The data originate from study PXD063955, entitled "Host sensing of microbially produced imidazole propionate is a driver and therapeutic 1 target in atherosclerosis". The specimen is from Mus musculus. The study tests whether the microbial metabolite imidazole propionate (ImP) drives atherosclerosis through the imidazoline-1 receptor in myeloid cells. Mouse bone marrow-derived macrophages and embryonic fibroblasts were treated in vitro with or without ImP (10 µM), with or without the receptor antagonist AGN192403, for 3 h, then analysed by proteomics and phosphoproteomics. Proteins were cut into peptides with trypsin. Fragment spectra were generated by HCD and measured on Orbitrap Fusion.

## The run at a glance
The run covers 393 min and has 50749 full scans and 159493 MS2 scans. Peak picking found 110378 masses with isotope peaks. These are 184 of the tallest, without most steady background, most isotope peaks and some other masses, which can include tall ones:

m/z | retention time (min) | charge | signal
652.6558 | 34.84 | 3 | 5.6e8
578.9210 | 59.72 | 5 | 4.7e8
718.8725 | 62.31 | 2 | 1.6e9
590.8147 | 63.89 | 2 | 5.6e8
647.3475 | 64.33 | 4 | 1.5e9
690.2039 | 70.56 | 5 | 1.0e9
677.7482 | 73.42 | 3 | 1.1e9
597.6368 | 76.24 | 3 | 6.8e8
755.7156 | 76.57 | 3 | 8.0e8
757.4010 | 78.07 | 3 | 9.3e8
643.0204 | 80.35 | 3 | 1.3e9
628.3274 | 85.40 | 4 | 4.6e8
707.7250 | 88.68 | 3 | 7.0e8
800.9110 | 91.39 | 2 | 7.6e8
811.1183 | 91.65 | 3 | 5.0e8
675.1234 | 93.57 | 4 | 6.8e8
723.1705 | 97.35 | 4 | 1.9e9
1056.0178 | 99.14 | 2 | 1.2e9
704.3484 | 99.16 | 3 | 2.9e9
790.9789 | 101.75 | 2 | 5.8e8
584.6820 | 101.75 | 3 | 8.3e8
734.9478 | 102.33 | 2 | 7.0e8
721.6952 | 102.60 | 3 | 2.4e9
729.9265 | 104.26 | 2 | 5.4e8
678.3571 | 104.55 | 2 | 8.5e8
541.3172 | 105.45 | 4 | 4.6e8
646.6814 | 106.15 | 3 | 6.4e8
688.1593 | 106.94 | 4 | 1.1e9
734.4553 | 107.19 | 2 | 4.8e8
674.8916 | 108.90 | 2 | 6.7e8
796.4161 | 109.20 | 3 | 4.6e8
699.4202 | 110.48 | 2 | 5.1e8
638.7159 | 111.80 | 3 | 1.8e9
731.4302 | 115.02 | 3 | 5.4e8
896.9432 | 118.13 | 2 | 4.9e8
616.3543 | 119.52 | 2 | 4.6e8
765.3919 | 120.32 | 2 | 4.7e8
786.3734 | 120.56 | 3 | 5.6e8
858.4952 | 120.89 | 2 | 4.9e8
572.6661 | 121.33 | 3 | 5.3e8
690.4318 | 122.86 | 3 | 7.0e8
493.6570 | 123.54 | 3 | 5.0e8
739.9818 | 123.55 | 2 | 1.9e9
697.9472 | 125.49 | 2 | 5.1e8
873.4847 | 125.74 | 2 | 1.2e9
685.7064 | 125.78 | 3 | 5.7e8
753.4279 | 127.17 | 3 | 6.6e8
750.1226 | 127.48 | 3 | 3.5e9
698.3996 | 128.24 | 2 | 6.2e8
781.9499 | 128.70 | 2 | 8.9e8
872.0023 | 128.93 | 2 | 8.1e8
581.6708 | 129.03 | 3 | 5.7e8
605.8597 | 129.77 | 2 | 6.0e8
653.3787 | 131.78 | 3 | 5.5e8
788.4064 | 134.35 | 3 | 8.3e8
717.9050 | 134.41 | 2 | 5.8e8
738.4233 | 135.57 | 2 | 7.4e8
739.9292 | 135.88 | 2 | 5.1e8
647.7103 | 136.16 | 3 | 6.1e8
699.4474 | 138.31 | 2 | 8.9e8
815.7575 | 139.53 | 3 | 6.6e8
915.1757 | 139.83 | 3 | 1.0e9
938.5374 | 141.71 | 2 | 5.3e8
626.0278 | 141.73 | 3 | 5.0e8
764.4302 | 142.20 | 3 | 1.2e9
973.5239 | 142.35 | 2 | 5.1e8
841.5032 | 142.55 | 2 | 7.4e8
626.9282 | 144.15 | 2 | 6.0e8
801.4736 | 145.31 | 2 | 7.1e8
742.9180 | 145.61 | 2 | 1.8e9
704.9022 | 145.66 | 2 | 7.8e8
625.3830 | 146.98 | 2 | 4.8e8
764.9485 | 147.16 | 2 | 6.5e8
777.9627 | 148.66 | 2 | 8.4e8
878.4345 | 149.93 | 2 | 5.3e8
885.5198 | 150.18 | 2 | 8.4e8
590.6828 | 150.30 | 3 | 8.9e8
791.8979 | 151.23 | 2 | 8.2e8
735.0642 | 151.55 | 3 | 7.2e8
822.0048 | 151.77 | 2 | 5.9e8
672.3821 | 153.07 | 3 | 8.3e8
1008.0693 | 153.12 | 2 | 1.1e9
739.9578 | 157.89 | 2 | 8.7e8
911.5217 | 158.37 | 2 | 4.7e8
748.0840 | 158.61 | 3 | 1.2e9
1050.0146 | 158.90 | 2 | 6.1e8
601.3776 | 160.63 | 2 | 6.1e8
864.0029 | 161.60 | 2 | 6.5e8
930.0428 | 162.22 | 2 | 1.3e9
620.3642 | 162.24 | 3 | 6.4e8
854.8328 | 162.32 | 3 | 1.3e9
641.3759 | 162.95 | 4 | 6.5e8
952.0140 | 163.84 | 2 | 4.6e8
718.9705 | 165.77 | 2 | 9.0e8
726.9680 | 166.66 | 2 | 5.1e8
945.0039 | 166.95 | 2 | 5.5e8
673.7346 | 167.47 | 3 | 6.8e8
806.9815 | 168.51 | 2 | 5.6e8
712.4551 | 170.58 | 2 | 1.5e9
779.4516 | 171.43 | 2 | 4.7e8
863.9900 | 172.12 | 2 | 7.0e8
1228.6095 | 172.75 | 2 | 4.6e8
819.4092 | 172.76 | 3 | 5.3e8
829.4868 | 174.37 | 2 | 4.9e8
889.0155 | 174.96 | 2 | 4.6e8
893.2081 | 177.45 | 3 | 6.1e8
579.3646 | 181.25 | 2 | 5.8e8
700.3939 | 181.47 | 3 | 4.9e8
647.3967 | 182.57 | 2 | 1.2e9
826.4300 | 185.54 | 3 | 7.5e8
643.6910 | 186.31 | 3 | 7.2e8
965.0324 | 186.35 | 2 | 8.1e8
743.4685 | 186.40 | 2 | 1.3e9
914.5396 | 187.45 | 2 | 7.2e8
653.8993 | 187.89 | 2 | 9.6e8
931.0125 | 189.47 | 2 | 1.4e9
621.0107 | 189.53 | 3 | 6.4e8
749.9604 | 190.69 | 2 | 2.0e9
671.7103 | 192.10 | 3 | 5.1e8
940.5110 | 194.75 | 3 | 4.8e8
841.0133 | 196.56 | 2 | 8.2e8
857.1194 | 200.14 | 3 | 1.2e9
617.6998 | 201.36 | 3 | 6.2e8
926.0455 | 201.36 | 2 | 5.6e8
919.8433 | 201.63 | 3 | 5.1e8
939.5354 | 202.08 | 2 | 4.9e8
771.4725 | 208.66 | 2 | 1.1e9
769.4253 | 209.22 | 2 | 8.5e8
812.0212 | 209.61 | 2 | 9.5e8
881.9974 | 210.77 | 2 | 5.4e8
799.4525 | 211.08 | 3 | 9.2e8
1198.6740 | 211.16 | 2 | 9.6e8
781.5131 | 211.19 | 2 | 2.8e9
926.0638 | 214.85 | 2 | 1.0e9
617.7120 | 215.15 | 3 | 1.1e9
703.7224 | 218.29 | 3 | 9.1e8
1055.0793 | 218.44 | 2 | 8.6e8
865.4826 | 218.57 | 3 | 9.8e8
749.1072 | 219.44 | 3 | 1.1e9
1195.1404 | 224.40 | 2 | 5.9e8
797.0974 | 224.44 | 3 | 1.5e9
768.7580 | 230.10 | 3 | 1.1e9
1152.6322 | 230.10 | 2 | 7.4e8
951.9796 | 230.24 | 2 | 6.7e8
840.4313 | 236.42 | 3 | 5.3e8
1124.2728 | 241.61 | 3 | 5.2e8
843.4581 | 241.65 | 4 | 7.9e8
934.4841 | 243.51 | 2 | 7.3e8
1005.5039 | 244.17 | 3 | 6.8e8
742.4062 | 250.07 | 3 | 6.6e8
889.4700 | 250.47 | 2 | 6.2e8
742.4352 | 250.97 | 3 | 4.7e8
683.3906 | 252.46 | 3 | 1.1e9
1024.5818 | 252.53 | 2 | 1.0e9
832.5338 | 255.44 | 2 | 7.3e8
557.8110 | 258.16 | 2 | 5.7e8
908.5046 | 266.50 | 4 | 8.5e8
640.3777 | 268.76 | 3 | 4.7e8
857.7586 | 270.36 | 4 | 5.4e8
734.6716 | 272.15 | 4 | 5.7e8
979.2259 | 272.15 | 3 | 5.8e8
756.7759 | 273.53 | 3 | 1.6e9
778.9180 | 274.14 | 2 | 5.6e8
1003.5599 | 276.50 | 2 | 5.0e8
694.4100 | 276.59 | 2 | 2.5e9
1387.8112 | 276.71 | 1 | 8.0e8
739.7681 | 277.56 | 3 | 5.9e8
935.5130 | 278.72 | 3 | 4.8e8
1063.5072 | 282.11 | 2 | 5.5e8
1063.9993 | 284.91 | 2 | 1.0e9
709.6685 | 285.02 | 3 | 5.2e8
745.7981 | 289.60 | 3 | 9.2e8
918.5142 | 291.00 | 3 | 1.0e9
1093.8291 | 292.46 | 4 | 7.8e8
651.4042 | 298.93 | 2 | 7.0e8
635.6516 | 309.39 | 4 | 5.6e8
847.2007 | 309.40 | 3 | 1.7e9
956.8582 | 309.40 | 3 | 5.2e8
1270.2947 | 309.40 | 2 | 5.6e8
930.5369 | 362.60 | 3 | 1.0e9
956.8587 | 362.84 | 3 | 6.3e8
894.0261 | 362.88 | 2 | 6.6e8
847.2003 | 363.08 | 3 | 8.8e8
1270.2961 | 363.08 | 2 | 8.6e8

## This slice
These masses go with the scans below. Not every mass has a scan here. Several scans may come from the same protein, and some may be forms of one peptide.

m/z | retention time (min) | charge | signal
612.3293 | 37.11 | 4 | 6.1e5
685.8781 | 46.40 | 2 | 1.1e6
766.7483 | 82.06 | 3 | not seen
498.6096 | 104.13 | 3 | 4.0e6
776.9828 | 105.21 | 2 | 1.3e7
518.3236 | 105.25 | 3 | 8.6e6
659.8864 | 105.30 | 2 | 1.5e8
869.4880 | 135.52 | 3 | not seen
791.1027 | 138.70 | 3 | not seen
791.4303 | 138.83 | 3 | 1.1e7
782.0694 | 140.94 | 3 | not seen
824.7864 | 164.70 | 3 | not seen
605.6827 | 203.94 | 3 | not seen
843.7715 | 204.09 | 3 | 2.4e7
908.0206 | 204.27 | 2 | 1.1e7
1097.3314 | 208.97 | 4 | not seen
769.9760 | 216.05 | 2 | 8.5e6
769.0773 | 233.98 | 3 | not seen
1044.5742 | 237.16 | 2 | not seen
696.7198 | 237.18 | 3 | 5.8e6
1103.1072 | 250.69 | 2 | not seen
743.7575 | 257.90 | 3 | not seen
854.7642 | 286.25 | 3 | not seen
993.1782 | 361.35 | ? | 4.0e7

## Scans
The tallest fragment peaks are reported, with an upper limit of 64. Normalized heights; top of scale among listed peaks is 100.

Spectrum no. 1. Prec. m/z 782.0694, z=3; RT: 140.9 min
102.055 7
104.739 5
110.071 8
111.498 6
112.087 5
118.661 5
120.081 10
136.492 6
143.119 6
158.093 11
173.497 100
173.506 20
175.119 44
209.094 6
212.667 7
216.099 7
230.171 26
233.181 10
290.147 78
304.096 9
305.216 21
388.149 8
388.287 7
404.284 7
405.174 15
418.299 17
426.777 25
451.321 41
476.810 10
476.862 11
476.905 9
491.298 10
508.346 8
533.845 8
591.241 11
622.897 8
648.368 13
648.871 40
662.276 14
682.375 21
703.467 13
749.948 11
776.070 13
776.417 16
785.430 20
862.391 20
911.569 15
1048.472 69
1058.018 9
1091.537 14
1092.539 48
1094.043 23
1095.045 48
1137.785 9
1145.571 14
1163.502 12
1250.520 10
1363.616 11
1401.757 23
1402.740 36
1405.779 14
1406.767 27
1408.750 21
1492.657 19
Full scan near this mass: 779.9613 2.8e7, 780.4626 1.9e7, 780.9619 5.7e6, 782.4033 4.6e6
Peak identities: 175.119 y1 +R; 290.147 y2 +D; 405.174 y3 +D; 591.241 y5 +GE; 662.276 y6 +A; 862.391 y8 +SL; 1048.472 y9 +W; 1163.502 y10 +D; 1250.520 y11 +S; 1363.616 y12 +L; 1492.657 y13 +E; 426.777 b2²⁺ +(tmtpro)-K(tmtpro)D; 491.298 b3²⁺ +E; 648.871 b6²⁺ +LSD; 785.430 b8²⁺ +WS; 158.093 y1-NH3; 388.149 y3-NH3; 776.417 b8-H2O²⁺; 776.070 precursor-H2O³⁺; 102.055 immonium E; 112.087 immonium R-NH3; 305.216 whole tag
Sequences that fit:
1. (tmtpro)-K(tmtpro)DELSDWSLAGEDDR: near certain, 99%
Protein: RNA-binding protein FXR1 (Fxr1, Q61584)

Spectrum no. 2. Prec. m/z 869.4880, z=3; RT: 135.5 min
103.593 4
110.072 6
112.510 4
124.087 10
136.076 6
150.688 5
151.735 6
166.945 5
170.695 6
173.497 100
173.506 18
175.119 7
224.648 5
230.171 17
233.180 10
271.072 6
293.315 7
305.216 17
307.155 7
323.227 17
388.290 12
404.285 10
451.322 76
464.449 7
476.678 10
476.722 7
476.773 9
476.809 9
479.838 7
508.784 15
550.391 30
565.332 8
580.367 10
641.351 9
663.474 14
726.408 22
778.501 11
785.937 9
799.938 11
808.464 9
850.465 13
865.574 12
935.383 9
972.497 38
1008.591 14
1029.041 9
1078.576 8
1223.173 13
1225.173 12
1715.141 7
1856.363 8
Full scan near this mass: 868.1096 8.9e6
Peak identities: 451.322 y1 +K(tmtpro); 550.391 y2 +V; 663.474 y3 +I; 778.501 y4 +D; 1008.591 y6 +TE; 865.574 b2 +(tmtpro)-QK(tmtpro); 726.408 b8²⁺; 799.938 b9²⁺ +F; 850.465 b10²⁺ +T; 972.497 b12²⁺ +ED; 1029.041 b13²⁺ +I; 1078.576 b14²⁺ +V; 305.216 whole tag
Sequences that fit:
1. (tmtpro)-QK(tmtpro)PSSAEDFTEDIVK(tmtpro): near certain, 99%
Protein: ATP-dependent DNA helicase Q1 (Recql, Q9Z129)

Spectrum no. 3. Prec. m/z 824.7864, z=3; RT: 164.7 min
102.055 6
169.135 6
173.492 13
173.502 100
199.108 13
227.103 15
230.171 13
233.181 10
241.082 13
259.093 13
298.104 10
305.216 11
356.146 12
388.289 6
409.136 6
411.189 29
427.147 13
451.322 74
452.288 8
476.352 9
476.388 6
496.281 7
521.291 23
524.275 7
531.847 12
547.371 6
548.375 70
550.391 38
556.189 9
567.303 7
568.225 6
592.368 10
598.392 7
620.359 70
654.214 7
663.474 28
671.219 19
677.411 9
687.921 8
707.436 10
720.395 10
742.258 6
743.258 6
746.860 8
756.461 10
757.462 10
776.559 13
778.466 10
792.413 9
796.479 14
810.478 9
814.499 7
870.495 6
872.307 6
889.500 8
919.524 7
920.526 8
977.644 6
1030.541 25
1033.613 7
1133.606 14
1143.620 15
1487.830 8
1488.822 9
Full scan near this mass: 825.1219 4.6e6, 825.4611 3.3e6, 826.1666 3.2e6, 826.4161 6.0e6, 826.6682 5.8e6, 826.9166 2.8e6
Peak identities: 451.322 y1 +K(tmtpro); 548.375 y2 +P; 677.411 y3 +E; 778.466 y4 +T; 1133.606 y7 +PEE; 567.303 y7²⁺; 521.291 b2 +(tmtpro)-SE; 620.359 b3 +V; 1030.541 b7; 1143.620 b8 +I; 889.500 y5-H2O; 592.368 a3; 356.146 int(PEE); 411.189 int(PPTD); 524.275 int(PPTDI); 102.055 immonium E; 305.216 whole tag
Sequences that fit:
1. (tmtpro)-SEVPPTDIPVPEETEPK(tmtpro): near certain, 99%
Protein: Glucosidase 2 subunit beta (Prkcsh, O08795)

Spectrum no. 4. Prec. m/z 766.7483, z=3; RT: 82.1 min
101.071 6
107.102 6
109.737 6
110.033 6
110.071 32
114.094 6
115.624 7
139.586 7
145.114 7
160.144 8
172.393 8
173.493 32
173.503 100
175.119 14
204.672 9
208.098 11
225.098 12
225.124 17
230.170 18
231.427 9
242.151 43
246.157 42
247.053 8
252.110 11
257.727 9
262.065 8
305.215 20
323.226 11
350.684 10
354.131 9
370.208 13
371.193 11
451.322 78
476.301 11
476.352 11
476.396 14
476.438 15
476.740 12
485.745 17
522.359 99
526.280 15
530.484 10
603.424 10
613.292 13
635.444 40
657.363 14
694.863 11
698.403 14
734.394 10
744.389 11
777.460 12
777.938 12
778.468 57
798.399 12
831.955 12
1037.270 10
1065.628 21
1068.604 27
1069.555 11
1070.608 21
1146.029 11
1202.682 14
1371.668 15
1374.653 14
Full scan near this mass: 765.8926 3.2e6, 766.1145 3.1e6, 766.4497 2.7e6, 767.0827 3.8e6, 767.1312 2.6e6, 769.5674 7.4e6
Peak identities: no ion series assigned
Sequences that fit: unassigned

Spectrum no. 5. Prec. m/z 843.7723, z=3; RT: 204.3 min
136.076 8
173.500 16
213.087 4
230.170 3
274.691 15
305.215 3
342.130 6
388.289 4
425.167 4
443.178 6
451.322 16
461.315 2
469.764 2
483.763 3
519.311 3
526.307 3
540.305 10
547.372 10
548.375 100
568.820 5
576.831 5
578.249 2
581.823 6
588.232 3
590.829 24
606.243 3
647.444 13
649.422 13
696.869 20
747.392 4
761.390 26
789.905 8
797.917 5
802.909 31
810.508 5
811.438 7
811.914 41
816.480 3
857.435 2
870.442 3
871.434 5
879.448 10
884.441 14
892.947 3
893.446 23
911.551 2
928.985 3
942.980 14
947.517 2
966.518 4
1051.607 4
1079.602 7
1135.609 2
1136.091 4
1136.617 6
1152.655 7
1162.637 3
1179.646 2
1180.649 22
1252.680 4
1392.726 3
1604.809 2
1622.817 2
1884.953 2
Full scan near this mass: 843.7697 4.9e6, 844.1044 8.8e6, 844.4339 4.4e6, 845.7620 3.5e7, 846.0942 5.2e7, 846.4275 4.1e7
Relative to scan 3, this peptide measures about 56.96 Da heavier. Shared peaks include that scan's y1 and y2. Moved by the same mass: that scan's b2 to 578.249 (b4 here).
Peak identities: 451.322 y1 +K(tmtpro); 548.375 y2 +P; 274.691 y2²⁺; 1162.637 y18²⁺; 578.249 b4; 871.434 b7 +VPP; 747.392 b13²⁺; 1622.817 b14 +E; 811.914 b14²⁺; 1604.809 b14-H2O; 802.909 b14-H2O²⁺; 136.076 immonium Y; 305.215 whole tag
Sequences that fit:
1. (ac)-YRSEVPPTDIPVPEETEPK(tmtpro): very likely, 90%
Protein: Glucosidase 2 subunit beta (Prkcsh, O08795)

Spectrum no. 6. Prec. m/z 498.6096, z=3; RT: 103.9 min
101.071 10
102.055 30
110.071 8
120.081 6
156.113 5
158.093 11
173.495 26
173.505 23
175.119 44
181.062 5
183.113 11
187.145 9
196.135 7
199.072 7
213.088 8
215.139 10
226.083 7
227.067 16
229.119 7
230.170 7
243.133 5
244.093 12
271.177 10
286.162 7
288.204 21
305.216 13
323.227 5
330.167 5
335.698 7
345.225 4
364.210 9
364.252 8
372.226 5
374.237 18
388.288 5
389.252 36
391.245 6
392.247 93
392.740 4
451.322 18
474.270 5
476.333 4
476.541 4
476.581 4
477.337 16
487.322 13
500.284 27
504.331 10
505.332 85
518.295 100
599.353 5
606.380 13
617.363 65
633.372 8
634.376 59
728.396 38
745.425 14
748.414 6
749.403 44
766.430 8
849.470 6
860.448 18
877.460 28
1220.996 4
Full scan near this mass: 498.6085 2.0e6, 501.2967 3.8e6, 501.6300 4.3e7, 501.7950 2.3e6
Peak identities: 175.119 y1 +R; 288.204 y2 +L; 389.252 y3 +T; 518.295 y4 +E; 617.363 y5 +V; 745.425 y6 +Q; 860.448 y7 +D; 392.247 b1 +(tmtpro)-S; 505.332 b2 +L; 634.376 b3 +E; 749.403 b4 +D; 877.460 b5 +Q; 158.093 y1-NH3; 271.177 y2-NH3; 372.226 y3-NH3; 500.284 y4-H2O; 599.353 y5-H2O; 728.396 y6-NH3; 364.210 y6-H2O²⁺; 487.322 b2-H2O; 364.252 a1; 477.337 a2; 606.380 a3; 849.470 a5; 187.145 int(TL-CO); 215.139 int(TL); 229.119 int(VE); 243.133 int(LE); 244.093 int(DQ); 330.167 int(VET); 101.071 immonium Q; 102.055 immonium E; 305.216 whole tag
Sequences that fit:
1. (tmtpro)-SLEDQVETLR: near certain, 99%
Protein: Glucosidase 2 subunit beta (Prkcsh, O08795)

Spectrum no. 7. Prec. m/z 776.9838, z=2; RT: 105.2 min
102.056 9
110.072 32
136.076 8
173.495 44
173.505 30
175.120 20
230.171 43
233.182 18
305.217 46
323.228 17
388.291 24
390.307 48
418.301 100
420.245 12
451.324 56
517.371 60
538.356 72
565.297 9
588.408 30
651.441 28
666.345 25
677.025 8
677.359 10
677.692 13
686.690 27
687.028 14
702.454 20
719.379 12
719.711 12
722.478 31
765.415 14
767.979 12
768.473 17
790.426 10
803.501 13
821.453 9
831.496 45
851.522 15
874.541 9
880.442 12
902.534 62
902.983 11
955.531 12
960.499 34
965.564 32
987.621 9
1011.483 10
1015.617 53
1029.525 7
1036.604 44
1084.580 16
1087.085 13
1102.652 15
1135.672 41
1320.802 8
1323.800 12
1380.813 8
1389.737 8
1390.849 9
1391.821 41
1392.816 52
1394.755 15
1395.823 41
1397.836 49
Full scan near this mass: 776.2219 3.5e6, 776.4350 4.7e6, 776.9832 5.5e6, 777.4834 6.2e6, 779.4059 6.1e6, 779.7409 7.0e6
Peak identities: 451.324 y1 +K(tmtpro); 538.356 y2 +S; 651.441 y3 +I; 722.478 y4 +A; 851.522 y5 +E; 965.564 y6 +N; 1036.604 y7 +A; 1135.672 y8 +V; 418.301 b1 +(tmtpro)-I; 517.371 b2 +V; 588.408 b3 +A; 702.454 b4 +N; 831.496 b5 +E; 902.534 b6 +A; 1015.617 b7 +I; 1102.652 b8 +S; 390.307 a1; 803.501 a5; 874.541 a6; 987.621 a7; 767.979 precursor-H2O²⁺; 768.473 precursor-NH3²⁺; 102.056 immonium E; 305.217 whole tag
Sequences that fit:
1. (tmtpro)-IVANEAISK(tmtpro): near certain, 99%
Protein: Schlafen family member 9 (Slfn9, B1ARD6)

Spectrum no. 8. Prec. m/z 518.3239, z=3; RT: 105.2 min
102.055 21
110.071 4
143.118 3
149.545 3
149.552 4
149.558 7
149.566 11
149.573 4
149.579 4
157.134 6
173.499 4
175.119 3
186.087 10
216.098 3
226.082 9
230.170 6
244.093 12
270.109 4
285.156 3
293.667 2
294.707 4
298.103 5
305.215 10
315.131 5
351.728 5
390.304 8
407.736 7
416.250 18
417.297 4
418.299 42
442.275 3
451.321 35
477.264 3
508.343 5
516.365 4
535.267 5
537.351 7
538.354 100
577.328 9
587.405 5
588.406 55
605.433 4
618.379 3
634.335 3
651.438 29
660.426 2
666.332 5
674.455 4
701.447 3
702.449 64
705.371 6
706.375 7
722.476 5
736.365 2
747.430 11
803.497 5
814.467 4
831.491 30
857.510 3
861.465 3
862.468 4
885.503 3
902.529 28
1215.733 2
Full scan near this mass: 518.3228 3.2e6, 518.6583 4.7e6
Same neutral mass as scan 7, at another charge and at about the same time. Recurring here: scan 7's b3, b4, b5, b6, y1, y2, y3 and y4.
Peak identities: 451.321 y1 +K(tmtpro); 538.354 y2 +S; 651.438 y3 +I; 722.476 y4 +A; 418.299 b1 +(tmtpro)-I; 588.406 b3 +VA; 702.449 b4 +N; 831.491 b5 +E; 902.529 b6 +A; 814.467 b5-NH3; 885.503 b6-NH3; 390.304 a1; 674.455 a4; 803.497 a5; 186.087 int(AN); 216.098 int(NE-CO); 226.082 int(NE-H2O); 244.093 int(NE); 285.156 int(VAN); 315.131 int(ANE); 102.055 immonium E; 305.215 whole tag
Sequences that fit:
1. (tmtpro)-IVANEAISK(tmtpro): near certain, 99%
Protein: Schlafen family member 9 (Slfn9, B1ARD6)
Likely also present: (tmtpro)-SAGGIGVAVSC(cam)IR (3+, m/z 517.63): 175.119 y1; 535.267 y4; 577.328 b4; 634.335 y5; 705.371 y6; 747.430 b6; 861.465 y8

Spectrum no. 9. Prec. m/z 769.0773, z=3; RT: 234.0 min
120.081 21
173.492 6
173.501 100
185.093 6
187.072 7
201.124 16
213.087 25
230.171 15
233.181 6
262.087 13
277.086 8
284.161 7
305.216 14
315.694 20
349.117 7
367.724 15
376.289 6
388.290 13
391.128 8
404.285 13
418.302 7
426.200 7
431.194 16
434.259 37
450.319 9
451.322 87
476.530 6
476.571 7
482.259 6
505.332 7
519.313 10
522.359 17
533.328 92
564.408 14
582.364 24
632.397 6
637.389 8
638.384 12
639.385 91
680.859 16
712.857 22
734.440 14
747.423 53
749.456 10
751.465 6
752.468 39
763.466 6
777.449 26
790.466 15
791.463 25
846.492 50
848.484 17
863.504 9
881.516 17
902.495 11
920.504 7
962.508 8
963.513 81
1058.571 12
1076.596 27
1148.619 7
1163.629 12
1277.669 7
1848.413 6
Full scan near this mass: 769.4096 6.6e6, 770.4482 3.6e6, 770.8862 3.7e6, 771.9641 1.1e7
Peak identities: 451.322 y1 +K(tmtpro); 582.364 y2 +M; 639.385 y3 +G; 752.468 y4 +I; 881.516 y5 +E; 434.259 b1 +(tmtpro)-E; 533.328 b2 +V; 777.449 b4 +PF; 848.484 b5 +A; 963.513 b6 +D; 1076.596 b7 +L; 1163.629 b8 +S; 1277.669 b9 +N; 863.504 y5-H2O; 505.332 a2; 749.456 a4; 187.072 int(AD); 201.124 int(LS); 262.087 int(NM(ox)); 277.086 int(M(ox)E); 349.117 int(SNM(ox)); 391.128 int(NM(ox)E); 431.194 int(PFAD); 120.081 immonium F; 305.216 whole tag
Sequences that fit:
1. (tmtpro)-EVPFADLSNM(ox)EIGMK(tmtpro): near certain, 99%
Protein: Scaffold protein ILK (Ilk, O55222)

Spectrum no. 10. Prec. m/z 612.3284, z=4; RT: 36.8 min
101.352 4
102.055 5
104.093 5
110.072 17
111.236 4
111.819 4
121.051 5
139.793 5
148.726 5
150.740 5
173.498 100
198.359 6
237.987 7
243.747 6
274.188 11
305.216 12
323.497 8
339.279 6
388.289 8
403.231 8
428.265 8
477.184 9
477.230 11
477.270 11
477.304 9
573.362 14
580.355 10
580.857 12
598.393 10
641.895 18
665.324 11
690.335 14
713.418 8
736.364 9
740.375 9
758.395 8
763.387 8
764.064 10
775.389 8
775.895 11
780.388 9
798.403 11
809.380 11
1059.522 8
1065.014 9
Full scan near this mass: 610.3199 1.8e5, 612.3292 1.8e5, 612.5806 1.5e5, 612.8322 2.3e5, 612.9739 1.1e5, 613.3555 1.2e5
Peak identities: 598.393 y2 +FK(tmtpro); 713.418 y3 +D; 573.362 y4²⁺ +K(tmtpro); 641.895 y5²⁺ +H; 428.265 y5³⁺; 665.324 b3 +(tmtpro)-EAC(cam); 736.364 b4 +A; 477.304 a2; 102.055 immonium E; 110.072 immonium H; 305.216 whole tag
Sequences that fit:
1. (tmtpro)-EAC(cam)ANENAHK(tmtpro)DFK(tmtpro): near certain, 99%
Protein: RNA-binding protein FXR1 (Fxr1, Q61584)

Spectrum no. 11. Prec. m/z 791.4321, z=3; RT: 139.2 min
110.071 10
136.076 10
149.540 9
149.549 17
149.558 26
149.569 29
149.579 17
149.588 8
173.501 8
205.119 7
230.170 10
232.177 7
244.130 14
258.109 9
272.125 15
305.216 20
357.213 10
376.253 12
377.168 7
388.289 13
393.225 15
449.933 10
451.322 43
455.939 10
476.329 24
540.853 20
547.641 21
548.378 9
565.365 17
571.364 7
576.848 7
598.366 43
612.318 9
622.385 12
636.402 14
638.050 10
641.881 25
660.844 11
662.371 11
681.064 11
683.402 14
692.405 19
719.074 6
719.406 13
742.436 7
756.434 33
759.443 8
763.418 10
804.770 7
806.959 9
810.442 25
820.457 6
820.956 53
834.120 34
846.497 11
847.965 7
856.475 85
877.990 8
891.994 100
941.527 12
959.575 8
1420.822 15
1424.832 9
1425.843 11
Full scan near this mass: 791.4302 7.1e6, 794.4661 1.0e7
Peak identities: 205.119 y2 +VS; 377.168 y4 +N(deam)G; 476.329 b3²⁺ +(tmtpro)-TLK(tmtpro); 540.853 b4²⁺ +E; 598.366 b5²⁺ +D; 641.881 b6²⁺ +S; 692.405 b7²⁺ +T; 756.434 b8²⁺ +Q; 820.956 b9²⁺ +E; 856.475 b10²⁺ +A; 891.994 b11²⁺ +A; 941.527 b12²⁺ +V; 244.130 y3-H2O; 683.402 b7-H2O²⁺; 847.965 b10-NH3²⁺; 258.109 int(QE); 272.125 int(EAA); 305.216 whole tag
Sequences that fit:
1. (tmtpro)-TLK(tmtpro)EDSTQEAAVLN(deam)GVS at M+1: very likely, 90%
Protein: RNA-binding protein FXR1 (Fxr1, Q61584)

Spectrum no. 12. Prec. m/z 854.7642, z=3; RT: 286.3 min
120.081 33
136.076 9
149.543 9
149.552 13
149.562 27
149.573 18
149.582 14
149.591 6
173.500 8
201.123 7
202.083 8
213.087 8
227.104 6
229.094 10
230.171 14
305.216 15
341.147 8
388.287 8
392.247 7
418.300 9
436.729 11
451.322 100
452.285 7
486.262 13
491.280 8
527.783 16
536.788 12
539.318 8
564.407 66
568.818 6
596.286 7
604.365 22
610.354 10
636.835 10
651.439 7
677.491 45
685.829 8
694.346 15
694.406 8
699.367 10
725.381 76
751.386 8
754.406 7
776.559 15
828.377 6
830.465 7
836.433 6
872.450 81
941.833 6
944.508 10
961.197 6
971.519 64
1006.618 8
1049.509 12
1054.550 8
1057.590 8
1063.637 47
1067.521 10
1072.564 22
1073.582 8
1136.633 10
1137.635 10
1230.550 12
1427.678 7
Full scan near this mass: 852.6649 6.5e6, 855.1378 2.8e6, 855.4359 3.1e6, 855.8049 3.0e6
Peak identities: 451.322 y1 +K(tmtpro); 564.407 y2 +L; 651.439 y3 +S; 1136.633 y7; 568.818 y7²⁺; 596.286 b2 +(tmtpro)-MC(cam); 1230.550 b8; 120.081 immonium F; 305.216 whole tag; 1137.635 y7 iso1
Sequences that fit:
1. (tmtpro)-MC(cam)ISGFDDPVPDLC(cam)SLK(tmtpro): very likely, 90%
Protein: tRNA-splicing endonuclease subunit Sen54 (Tsen54, Q8C2A2)

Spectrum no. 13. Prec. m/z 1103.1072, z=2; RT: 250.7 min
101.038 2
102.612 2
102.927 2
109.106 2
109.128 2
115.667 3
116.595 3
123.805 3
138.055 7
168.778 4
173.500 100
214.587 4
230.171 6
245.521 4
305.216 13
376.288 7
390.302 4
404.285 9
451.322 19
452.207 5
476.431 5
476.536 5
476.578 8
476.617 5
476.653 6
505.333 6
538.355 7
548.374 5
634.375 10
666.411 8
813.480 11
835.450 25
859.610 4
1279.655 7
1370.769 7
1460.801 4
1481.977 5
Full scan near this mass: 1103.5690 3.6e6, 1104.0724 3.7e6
Peak identities: 451.322 y1 +K(tmtpro); 538.355 y2 +S; 666.411 y3 +Q; 813.480 y4 +F; 1370.769 y9; 505.333 b2 +(tmtpro)-SL; 634.375 b3 +E; 835.450 b5 +SN; 1279.655 b9; 305.216 whole tag
Sequences that fit:
1. (tmtpro)-SLESNPAFEIFQSK(tmtpro): near certain, 99%
Protein: Schlafen family member 9 (Slfn9, B1ARD6) (or a close relative)

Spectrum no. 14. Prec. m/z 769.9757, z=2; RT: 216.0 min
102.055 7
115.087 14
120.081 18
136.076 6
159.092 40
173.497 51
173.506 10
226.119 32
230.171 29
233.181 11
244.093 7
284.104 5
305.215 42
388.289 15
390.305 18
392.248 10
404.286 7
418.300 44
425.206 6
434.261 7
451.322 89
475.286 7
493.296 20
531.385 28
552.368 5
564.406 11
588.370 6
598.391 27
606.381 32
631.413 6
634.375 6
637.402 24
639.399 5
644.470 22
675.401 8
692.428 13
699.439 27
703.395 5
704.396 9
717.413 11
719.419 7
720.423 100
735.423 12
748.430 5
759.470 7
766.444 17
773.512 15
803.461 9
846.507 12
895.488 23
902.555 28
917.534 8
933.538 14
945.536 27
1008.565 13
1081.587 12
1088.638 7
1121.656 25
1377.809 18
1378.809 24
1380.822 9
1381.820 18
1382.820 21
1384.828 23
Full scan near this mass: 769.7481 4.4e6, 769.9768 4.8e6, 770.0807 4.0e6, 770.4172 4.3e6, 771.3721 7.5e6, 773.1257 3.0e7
Peak identities: 451.322 y1 +K(tmtpro); 637.402 y2 +W; 766.444 y3 +E; 895.488 y4 +E; 1008.565 y5 +I; 1121.656 y6 +L; 418.300 b1 +(tmtpro)-I; 531.385 b2 +L; 644.470 b3 +I; 773.512 b4 +E; 902.555 b5 +E; 1088.638 b6 +W; 748.430 y3-H2O; 390.305 a1; 102.055 immonium E; 159.092 immonium W; 305.215 whole tag
Sequences that fit:
1. (tmtpro)-ILIEEWK(tmtpro): near certain, 99%
Protein: Glucosidase 2 subunit beta (Prkcsh, O08795)

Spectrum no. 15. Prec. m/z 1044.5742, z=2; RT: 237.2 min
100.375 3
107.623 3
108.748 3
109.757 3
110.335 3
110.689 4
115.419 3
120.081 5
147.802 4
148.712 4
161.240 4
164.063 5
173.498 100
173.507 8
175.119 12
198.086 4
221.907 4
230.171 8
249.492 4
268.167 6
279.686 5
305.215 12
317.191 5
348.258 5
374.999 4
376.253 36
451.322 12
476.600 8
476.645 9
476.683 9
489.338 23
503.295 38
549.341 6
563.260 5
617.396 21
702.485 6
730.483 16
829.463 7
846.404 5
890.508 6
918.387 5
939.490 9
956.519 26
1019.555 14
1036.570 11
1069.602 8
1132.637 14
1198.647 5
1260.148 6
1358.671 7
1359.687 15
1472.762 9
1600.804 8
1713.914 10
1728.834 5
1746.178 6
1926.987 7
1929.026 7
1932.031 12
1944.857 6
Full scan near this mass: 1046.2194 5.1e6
Peak identities: 175.119 y1 +R; 503.295 y4 +QVT; 956.519 y9; 1069.602 y10 +L; 1198.647 y11 +E; 1358.671 y12 +C(cam); 376.253 b1 +(tmtpro)-A; 489.338 b2 +L; 617.396 b3 +Q; 730.483 b4 +I; 890.508 b5 +C(cam); 1019.555 b6 +E; 1132.637 b7 +L; 1713.914 b13; 939.490 y9-NH3; 348.258 a1; 702.485 a4; 268.167 int(LPG); 305.215 whole tag
Sequences that fit:
1. (tmtpro)-ALQIC(cam)ELPGLADQVTR: near certain, 99%
Protein: Mitochondrial antiviral-signaling protein (Mavs, Q8VCF0)

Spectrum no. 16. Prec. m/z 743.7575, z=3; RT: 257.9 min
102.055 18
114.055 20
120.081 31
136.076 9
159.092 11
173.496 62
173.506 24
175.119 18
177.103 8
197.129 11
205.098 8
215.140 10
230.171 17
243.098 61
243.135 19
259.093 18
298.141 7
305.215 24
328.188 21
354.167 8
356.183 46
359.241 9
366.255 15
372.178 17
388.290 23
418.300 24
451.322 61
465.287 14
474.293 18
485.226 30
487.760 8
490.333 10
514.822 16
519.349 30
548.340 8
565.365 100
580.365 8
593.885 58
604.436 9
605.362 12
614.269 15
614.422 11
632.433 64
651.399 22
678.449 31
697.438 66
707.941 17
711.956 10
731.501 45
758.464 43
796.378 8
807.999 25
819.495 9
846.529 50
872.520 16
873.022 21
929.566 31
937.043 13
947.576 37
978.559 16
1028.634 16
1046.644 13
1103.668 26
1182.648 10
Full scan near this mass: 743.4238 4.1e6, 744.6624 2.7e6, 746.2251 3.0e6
Peak identities: 451.322 y1 +K(tmtpro); 846.529 b5; 947.576 b6 +T; 1103.668 b7 +R; 929.566 b6-H2O; 102.055 immonium E; 305.215 whole tag
Sequences that fit:
1. (tmtpro)-VLSLETRLRDC(cam)MK(tmtpro): long shot, 30%
2. (tmtpro)-ELLPDTSRRYENK(tmtpro): long shot, 5%
Different peptides fit this precursor.
Protein: Noelin-3 (Olfm3, P63056), if the peptide is right
Likely also present: (tmtpro)-LTIVDTVGFGDQINK(tmtpro) (3+, m/z 743.43): 519.349 b2; 565.365 y2; 632.433 b3; 678.449 y3; 731.501 b4; 978.559 y6; 1046.644 b7; 1182.648 y8

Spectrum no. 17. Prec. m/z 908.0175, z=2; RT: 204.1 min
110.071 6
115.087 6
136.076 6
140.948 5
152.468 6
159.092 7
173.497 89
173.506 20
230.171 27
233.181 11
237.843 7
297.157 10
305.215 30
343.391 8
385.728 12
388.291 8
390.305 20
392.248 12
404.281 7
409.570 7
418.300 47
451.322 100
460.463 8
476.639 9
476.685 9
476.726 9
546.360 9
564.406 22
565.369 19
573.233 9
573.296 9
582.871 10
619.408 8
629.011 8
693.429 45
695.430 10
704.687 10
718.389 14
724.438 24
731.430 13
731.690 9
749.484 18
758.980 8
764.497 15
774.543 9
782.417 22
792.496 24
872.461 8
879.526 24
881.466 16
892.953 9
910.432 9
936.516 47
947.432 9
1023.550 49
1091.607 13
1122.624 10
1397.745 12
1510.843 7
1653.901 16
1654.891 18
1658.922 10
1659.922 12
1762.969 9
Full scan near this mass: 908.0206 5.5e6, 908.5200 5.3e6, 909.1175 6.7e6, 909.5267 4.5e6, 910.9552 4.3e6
Peak identities: 451.322 y1 +K(tmtpro); 564.406 y2 +L; 724.438 y3 +C(cam); 936.516 y5 +PD; 1023.550 y6 +S; 1122.624 y7 +V; 1397.745 y9 +FQ; 418.300 b1 +(tmtpro)-L; 565.369 b2 +F; 693.429 b3 +Q; 792.496 b4 +V; 879.526 b5 +S; 1091.607 b7 +PD; 390.305 a1; 764.497 a4; 305.215 whole tag
Sequences that fit:
1. (tmtpro)-LFQVSPDC(cam)LK(tmtpro): near certain, 99%
Protein: Schlafen family member 9 (Slfn9, B1ARD6) (or a close relative)

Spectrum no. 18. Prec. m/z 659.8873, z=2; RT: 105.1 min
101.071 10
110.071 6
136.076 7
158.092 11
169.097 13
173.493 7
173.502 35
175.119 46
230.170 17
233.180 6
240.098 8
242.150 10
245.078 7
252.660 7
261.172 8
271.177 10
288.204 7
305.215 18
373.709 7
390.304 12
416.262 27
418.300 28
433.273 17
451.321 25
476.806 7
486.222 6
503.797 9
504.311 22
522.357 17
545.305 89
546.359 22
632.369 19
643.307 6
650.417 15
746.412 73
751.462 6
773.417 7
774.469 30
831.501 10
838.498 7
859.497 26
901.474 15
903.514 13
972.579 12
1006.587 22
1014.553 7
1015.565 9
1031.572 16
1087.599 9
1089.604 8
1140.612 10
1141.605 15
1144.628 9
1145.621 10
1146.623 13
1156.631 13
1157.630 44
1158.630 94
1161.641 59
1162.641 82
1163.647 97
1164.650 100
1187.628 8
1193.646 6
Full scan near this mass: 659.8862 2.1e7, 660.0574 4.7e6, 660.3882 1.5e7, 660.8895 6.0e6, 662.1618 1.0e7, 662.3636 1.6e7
Peak identities: 175.119 y1 +R; 288.204 y2 +L; 416.262 y3 +Q; 545.305 y4 +E; 773.417 y6 +ID; 901.474 y7 +Q; 418.300 b1 +(tmtpro)-L; 546.359 b2 +Q; 774.469 b4 +ID; 903.514 b5 +E; 1031.572 b6 +Q; 158.092 y1-NH3; 271.177 y2-NH3; 643.307 y5-NH3; 1014.553 b6-NH3; 390.304 a1; 486.222 int(QIDE); 101.071 immonium Q; 305.215 whole tag; 1015.565 b6-NH3 iso1
Sequences that fit:
1. (tmtpro)-LQIDEQLR: near certain, 99%
Protein: RNA-binding protein FXR1 (Fxr1, Q61584) (or a close relative)

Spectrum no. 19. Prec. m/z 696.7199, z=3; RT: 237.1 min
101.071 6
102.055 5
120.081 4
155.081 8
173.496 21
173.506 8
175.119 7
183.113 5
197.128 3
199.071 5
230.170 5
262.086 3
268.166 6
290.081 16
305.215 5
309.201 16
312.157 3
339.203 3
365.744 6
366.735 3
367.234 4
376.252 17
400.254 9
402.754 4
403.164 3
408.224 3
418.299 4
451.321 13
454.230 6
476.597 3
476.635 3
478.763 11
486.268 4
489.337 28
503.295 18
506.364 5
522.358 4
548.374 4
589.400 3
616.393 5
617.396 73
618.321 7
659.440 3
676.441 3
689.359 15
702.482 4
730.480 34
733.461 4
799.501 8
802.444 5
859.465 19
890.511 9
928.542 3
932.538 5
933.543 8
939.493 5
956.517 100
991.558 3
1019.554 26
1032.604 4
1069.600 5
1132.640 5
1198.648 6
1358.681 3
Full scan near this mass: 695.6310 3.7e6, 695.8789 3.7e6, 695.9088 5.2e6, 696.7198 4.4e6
Same neutral mass as scan 15, at another charge and at about the same time. Shared peaks include scan 15's b6, b7, y1, y4, y9, y10, y11 and y12.
Peak identities: 175.119 y1 +R; 503.295 y4 +QVT; 618.321 y5 +D; 689.359 y6 +A; 802.444 y7 +L; 859.465 y8 +G; 956.517 y9 +P; 478.763 y9²⁺; 1069.600 y10 +L; 1198.648 y11 +E; 1358.681 y12 +C(cam); 376.252 b1 +(tmtpro)-A; 489.337 b2 +L; 617.396 b3 +Q; 730.480 b4 +I; 890.511 b5 +C(cam); 1019.554 b6 +E; 1132.640 b7 +L; 486.268 y4-NH3; 939.493 y9-NH3; 589.400 a3; 702.482 a4; 991.558 a6; 155.081 int(PG); 262.086 int(C(cam)E-CO); 268.166 int(LPG); 290.081 int(C(cam)E); 339.203 int(PGLA); 403.164 int(IC(cam)E); 454.230 int(PGLAD); 101.071 immonium Q; 102.055 immonium E; 305.215 whole tag
Sequences that fit:
1. (tmtpro)-ALQIC(cam)ELPGLADQVTR: near certain, 99%
Protein: Mitochondrial antiviral-signaling protein (Mavs, Q8VCF0)

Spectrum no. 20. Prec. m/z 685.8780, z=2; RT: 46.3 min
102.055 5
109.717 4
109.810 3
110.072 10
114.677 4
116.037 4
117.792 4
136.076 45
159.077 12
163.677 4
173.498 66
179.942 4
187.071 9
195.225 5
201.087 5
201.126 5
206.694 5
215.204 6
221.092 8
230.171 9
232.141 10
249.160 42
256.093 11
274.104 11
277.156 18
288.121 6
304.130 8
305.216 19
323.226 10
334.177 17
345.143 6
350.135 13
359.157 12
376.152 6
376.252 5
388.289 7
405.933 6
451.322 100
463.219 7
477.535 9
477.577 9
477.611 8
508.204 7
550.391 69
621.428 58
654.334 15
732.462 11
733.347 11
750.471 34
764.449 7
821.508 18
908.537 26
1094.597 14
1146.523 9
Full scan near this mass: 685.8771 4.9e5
Peak identities: 451.322 y1 +K(tmtpro); 550.391 y2 +V; 621.428 y3 +A; 750.471 y4 +E; 821.508 y5 +A; 908.537 y6 +S; 1094.597 y8 +GE; 277.156 b2 +IY; 334.177 b3 +G; 463.219 b4 +E; 732.462 y4-H2O; 249.160 a2; 159.077 int(SA); 187.071 int(GE); 201.087 int(AE); 221.092 int(YG); 256.093 int(GES-H2O); 274.104 int(GES); 288.121 int(ESA); 345.143 int(GESA); 350.135 int(YGE); 359.157 int(SAEA); 102.055 immonium E; 136.076 immonium Y; 305.216 whole tag
Sequences that fit:
1. IYGESAEAVK(tmtpro): near certain, 99%
Protein: RNA-binding protein FXR1 (Fxr1, Q61584)

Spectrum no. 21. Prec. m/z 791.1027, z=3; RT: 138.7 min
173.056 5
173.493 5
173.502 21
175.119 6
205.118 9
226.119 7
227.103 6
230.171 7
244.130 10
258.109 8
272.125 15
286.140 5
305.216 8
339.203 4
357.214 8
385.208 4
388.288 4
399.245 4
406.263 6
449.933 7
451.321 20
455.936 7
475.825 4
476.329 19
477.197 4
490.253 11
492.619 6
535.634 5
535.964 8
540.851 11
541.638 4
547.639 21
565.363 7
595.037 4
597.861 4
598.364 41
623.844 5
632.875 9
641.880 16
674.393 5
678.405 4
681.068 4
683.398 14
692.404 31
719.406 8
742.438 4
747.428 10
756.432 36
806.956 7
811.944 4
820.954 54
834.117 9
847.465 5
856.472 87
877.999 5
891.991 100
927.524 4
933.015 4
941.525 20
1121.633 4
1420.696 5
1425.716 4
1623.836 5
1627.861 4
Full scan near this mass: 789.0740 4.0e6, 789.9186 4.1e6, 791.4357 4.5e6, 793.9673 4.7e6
Peak identities: 205.118 y2 +VS; 490.253 y5 +LN(deam)G; 406.263 b1 +(tmtpro)-T; 476.329 b3²⁺ +LK(tmtpro); 540.851 b4²⁺ +E; 598.364 b5²⁺ +D; 641.880 b6²⁺ +S; 692.404 b7²⁺ +T; 756.432 b8²⁺ +Q; 820.954 b9²⁺ +E; 856.472 b10²⁺ +A; 891.991 b11²⁺ +A; 941.525 b12²⁺ +V; 244.130 y3-H2O; 632.875 b6-H2O²⁺; 683.398 b7-H2O²⁺; 747.428 b8-H2O²⁺; 811.944 b9-H2O²⁺; 847.465 b10-H2O²⁺; 933.015 b12-NH3²⁺; 173.056 int(N(deam)G); 258.109 int(QE); 272.125 int(EAA); 286.140 int(LN(deam)G); 385.208 int(VLN(deam)G); 305.216 whole tag
Sequences that fit:
1. (tmtpro)-TLK(tmtpro)EDSTQEAAVLN(deam)GVS: very likely, 85%
Protein: RNA-binding protein FXR1 (Fxr1, Q61584)

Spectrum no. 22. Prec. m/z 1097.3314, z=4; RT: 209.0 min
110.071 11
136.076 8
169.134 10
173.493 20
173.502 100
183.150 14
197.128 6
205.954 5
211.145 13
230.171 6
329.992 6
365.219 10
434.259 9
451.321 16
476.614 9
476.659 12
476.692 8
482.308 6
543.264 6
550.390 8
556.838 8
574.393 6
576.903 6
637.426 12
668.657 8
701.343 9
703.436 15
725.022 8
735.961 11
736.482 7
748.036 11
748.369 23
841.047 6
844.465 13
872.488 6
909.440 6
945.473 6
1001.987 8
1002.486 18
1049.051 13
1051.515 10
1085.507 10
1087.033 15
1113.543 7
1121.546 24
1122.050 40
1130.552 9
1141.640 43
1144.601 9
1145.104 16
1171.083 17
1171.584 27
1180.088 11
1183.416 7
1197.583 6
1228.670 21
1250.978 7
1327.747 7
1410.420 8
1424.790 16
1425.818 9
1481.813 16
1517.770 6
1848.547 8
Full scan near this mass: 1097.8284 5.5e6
Peak identities: 482.308 y4; 844.465 y7 +SFQ; 1141.640 y10 +PTV; 1228.670 y11 +S; 1327.747 y12 +V; 1424.790 y13 +P; 1481.813 y14 +G; 434.259 b1 +(tmtpro)-E; 1085.507 b6; 543.264 b6²⁺; 909.440 b14²⁺; 1001.987 b16²⁺ +AN; 1051.515 b17²⁺ +V; 701.343 b17³⁺; 1087.033 b18²⁺ +A; 725.022 b18³⁺; 1130.552 b19²⁺ +S; 1180.088 b20²⁺ +V; 1121.546 b19-H2O²⁺; 1122.050 b19-NH3²⁺; 1171.083 b20-H2O²⁺; 1171.584 b20-NH3²⁺; 169.134 int(VP-CO); 183.150 int(PI-CO); 197.128 int(VP); 211.145 int(PI); 110.071 immonium H; 136.076 immonium Y; 1002.486 b16²⁺ iso1
Sequences that fit:
1. (tmtpro)-EHQEQEPELGGAHAANVASVPIATYGPVSPTVSFQPLPR at M+1: very likely, 90%
Protein: Mitochondrial antiviral-signaling protein (Mavs, Q8VCF0)

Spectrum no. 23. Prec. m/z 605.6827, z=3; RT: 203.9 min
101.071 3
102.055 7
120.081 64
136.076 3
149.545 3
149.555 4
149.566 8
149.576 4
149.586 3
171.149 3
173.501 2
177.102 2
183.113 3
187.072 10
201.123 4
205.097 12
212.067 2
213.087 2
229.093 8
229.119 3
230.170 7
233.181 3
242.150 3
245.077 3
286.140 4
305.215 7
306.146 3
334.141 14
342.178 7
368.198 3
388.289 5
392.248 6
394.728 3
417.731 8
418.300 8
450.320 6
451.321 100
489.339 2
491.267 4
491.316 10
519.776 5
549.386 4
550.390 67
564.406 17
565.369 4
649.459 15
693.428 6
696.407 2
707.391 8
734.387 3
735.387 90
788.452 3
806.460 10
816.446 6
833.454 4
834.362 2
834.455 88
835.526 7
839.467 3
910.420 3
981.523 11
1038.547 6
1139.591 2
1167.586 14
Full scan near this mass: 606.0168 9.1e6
The same neutral mass as scan 17, in a different charge state and at about the same time. Shared peaks include that scan's b1, b2, b3, y1 and y2.
Peak identities: 451.321 y1 +K(tmtpro); 564.406 y2 +L; 839.467 y4 +DC(cam); 418.300 b1 +(tmtpro)-L; 565.369 b2 +F; 693.428 b3 +Q; 101.071 immonium Q; 120.081 immonium F; 305.215 whole tag
Sequences that fit:
1. (tmtpro)-LFQVSPDC(cam)LK(tmtpro): near certain, 99%
Protein: Schlafen family member 9 (Slfn9, B1ARD6) (or a close relative)
Likely also present: (tmtpro)-SVDEVFGEVVK(tmtpro) (3+, m/z 606.02): 491.316 b2; 550.390 y2; 649.459 y3; 735.387 b4; 834.455 b5; 835.526 y5; 981.523 b6; 1038.547 b7; 1167.586 b8

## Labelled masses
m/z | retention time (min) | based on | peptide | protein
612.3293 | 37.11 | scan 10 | (tmtpro)-EAC(cam)ANENAHK(tmtpro)DFK(tmtpro) | Fxr1
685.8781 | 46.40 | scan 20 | IYGESAEAVK(tmtpro) | Fxr1
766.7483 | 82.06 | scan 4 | unknown | -
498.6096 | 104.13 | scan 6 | (tmtpro)-SLEDQVETLR | Prkcsh
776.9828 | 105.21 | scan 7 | (tmtpro)-IVANEAISK(tmtpro) | Slfn9
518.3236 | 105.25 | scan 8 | (tmtpro)-IVANEAISK(tmtpro) | Slfn9
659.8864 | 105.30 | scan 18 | (tmtpro)-LQIDEQLR | Fxr1 (or a close relative)
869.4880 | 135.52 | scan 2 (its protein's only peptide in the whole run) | (tmtpro)-QK(tmtpro)PSSAEDFTEDIVK(tmtpro) | Recql (rests on one peptide)
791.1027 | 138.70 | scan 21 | (tmtpro)-TLK(tmtpro)EDSTQEAAVLN(deam)GVS | Fxr1
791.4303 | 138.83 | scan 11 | (tmtpro)-TLK(tmtpro)EDSTQEAAVLN(deam)GVS at M+1 | Fxr1
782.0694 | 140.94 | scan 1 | (tmtpro)-K(tmtpro)DELSDWSLAGEDDR | Fxr1
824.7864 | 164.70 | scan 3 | (tmtpro)-SEVPPTDIPVPEETEPK(tmtpro) | Prkcsh
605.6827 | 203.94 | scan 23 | (tmtpro)-LFQVSPDC(cam)LK(tmtpro) | Slfn9 (or a close relative)
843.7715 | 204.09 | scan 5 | (ac)-YRSEVPPTDIPVPEETEPK(tmtpro) | Prkcsh
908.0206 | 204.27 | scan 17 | (tmtpro)-LFQVSPDC(cam)LK(tmtpro) | Slfn9 (or a close relative)
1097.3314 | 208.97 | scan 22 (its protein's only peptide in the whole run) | (tmtpro)-EHQEQEPELGGAHAANVASVPIATYGPVSPTVSFQPLPR at M+1 | Mavs (rests on one peptide)
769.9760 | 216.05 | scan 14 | (tmtpro)-ILIEEWK(tmtpro) | Prkcsh
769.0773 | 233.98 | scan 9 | (tmtpro)-EVPFADLSNM(ox)EIGMK(tmtpro) | Ilk
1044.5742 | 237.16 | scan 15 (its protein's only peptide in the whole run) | (tmtpro)-ALQIC(cam)ELPGLADQVTR | Mavs (rests on one peptide)
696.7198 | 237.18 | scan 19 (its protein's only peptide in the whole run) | (tmtpro)-ALQIC(cam)ELPGLADQVTR | Mavs (rests on one peptide)
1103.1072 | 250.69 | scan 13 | (tmtpro)-SLESNPAFEIFQSK(tmtpro) | Slfn9 (or a close relative)
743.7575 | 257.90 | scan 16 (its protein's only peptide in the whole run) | (tmtpro)-VLSLETRLRDC(cam)MK(tmtpro) (only a guess) | Olfm3, if the peptide is right (rests on one peptide)
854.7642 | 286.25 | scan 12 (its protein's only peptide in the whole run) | (tmtpro)-MC(cam)ISGFDDPVPDLC(cam)SLK(tmtpro) | Tsen54 (rests on one peptide)
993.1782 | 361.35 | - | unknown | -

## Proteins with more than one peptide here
- Scans 1, 10, 11, 18, 20 and 21: 5 peptides of RNA-binding protein FXR1 (Fxr1, Q61584). These scans cover residues 139-151, 264-273, 369-376, 445-459 and 661-677 of its 677 residues. 1 of the peptides could also come from a close relative.
- Scans 3, 5, 6 and 14: 4 peptides of Glucosidase 2 subunit beta (Prkcsh, O08795). These scans cover residues 143-149, 168-177 and 280-298 of its 521 residues.
- Scans 7, 8, 13, 17 and 23: 3 peptides of Schlafen family member 9 (Slfn9, B1ARD6). These scans cover residues 180-193, 267-275 and 397-406 of its 910 residues. 2 of the peptides could also come from a close relative.
- Scans 15, 19 and 22: 2 peptides of Mitochondrial antiviral-signaling protein (Mavs, Q8VCF0). These scans cover residues 75-90 and 192-230 of its 503 residues.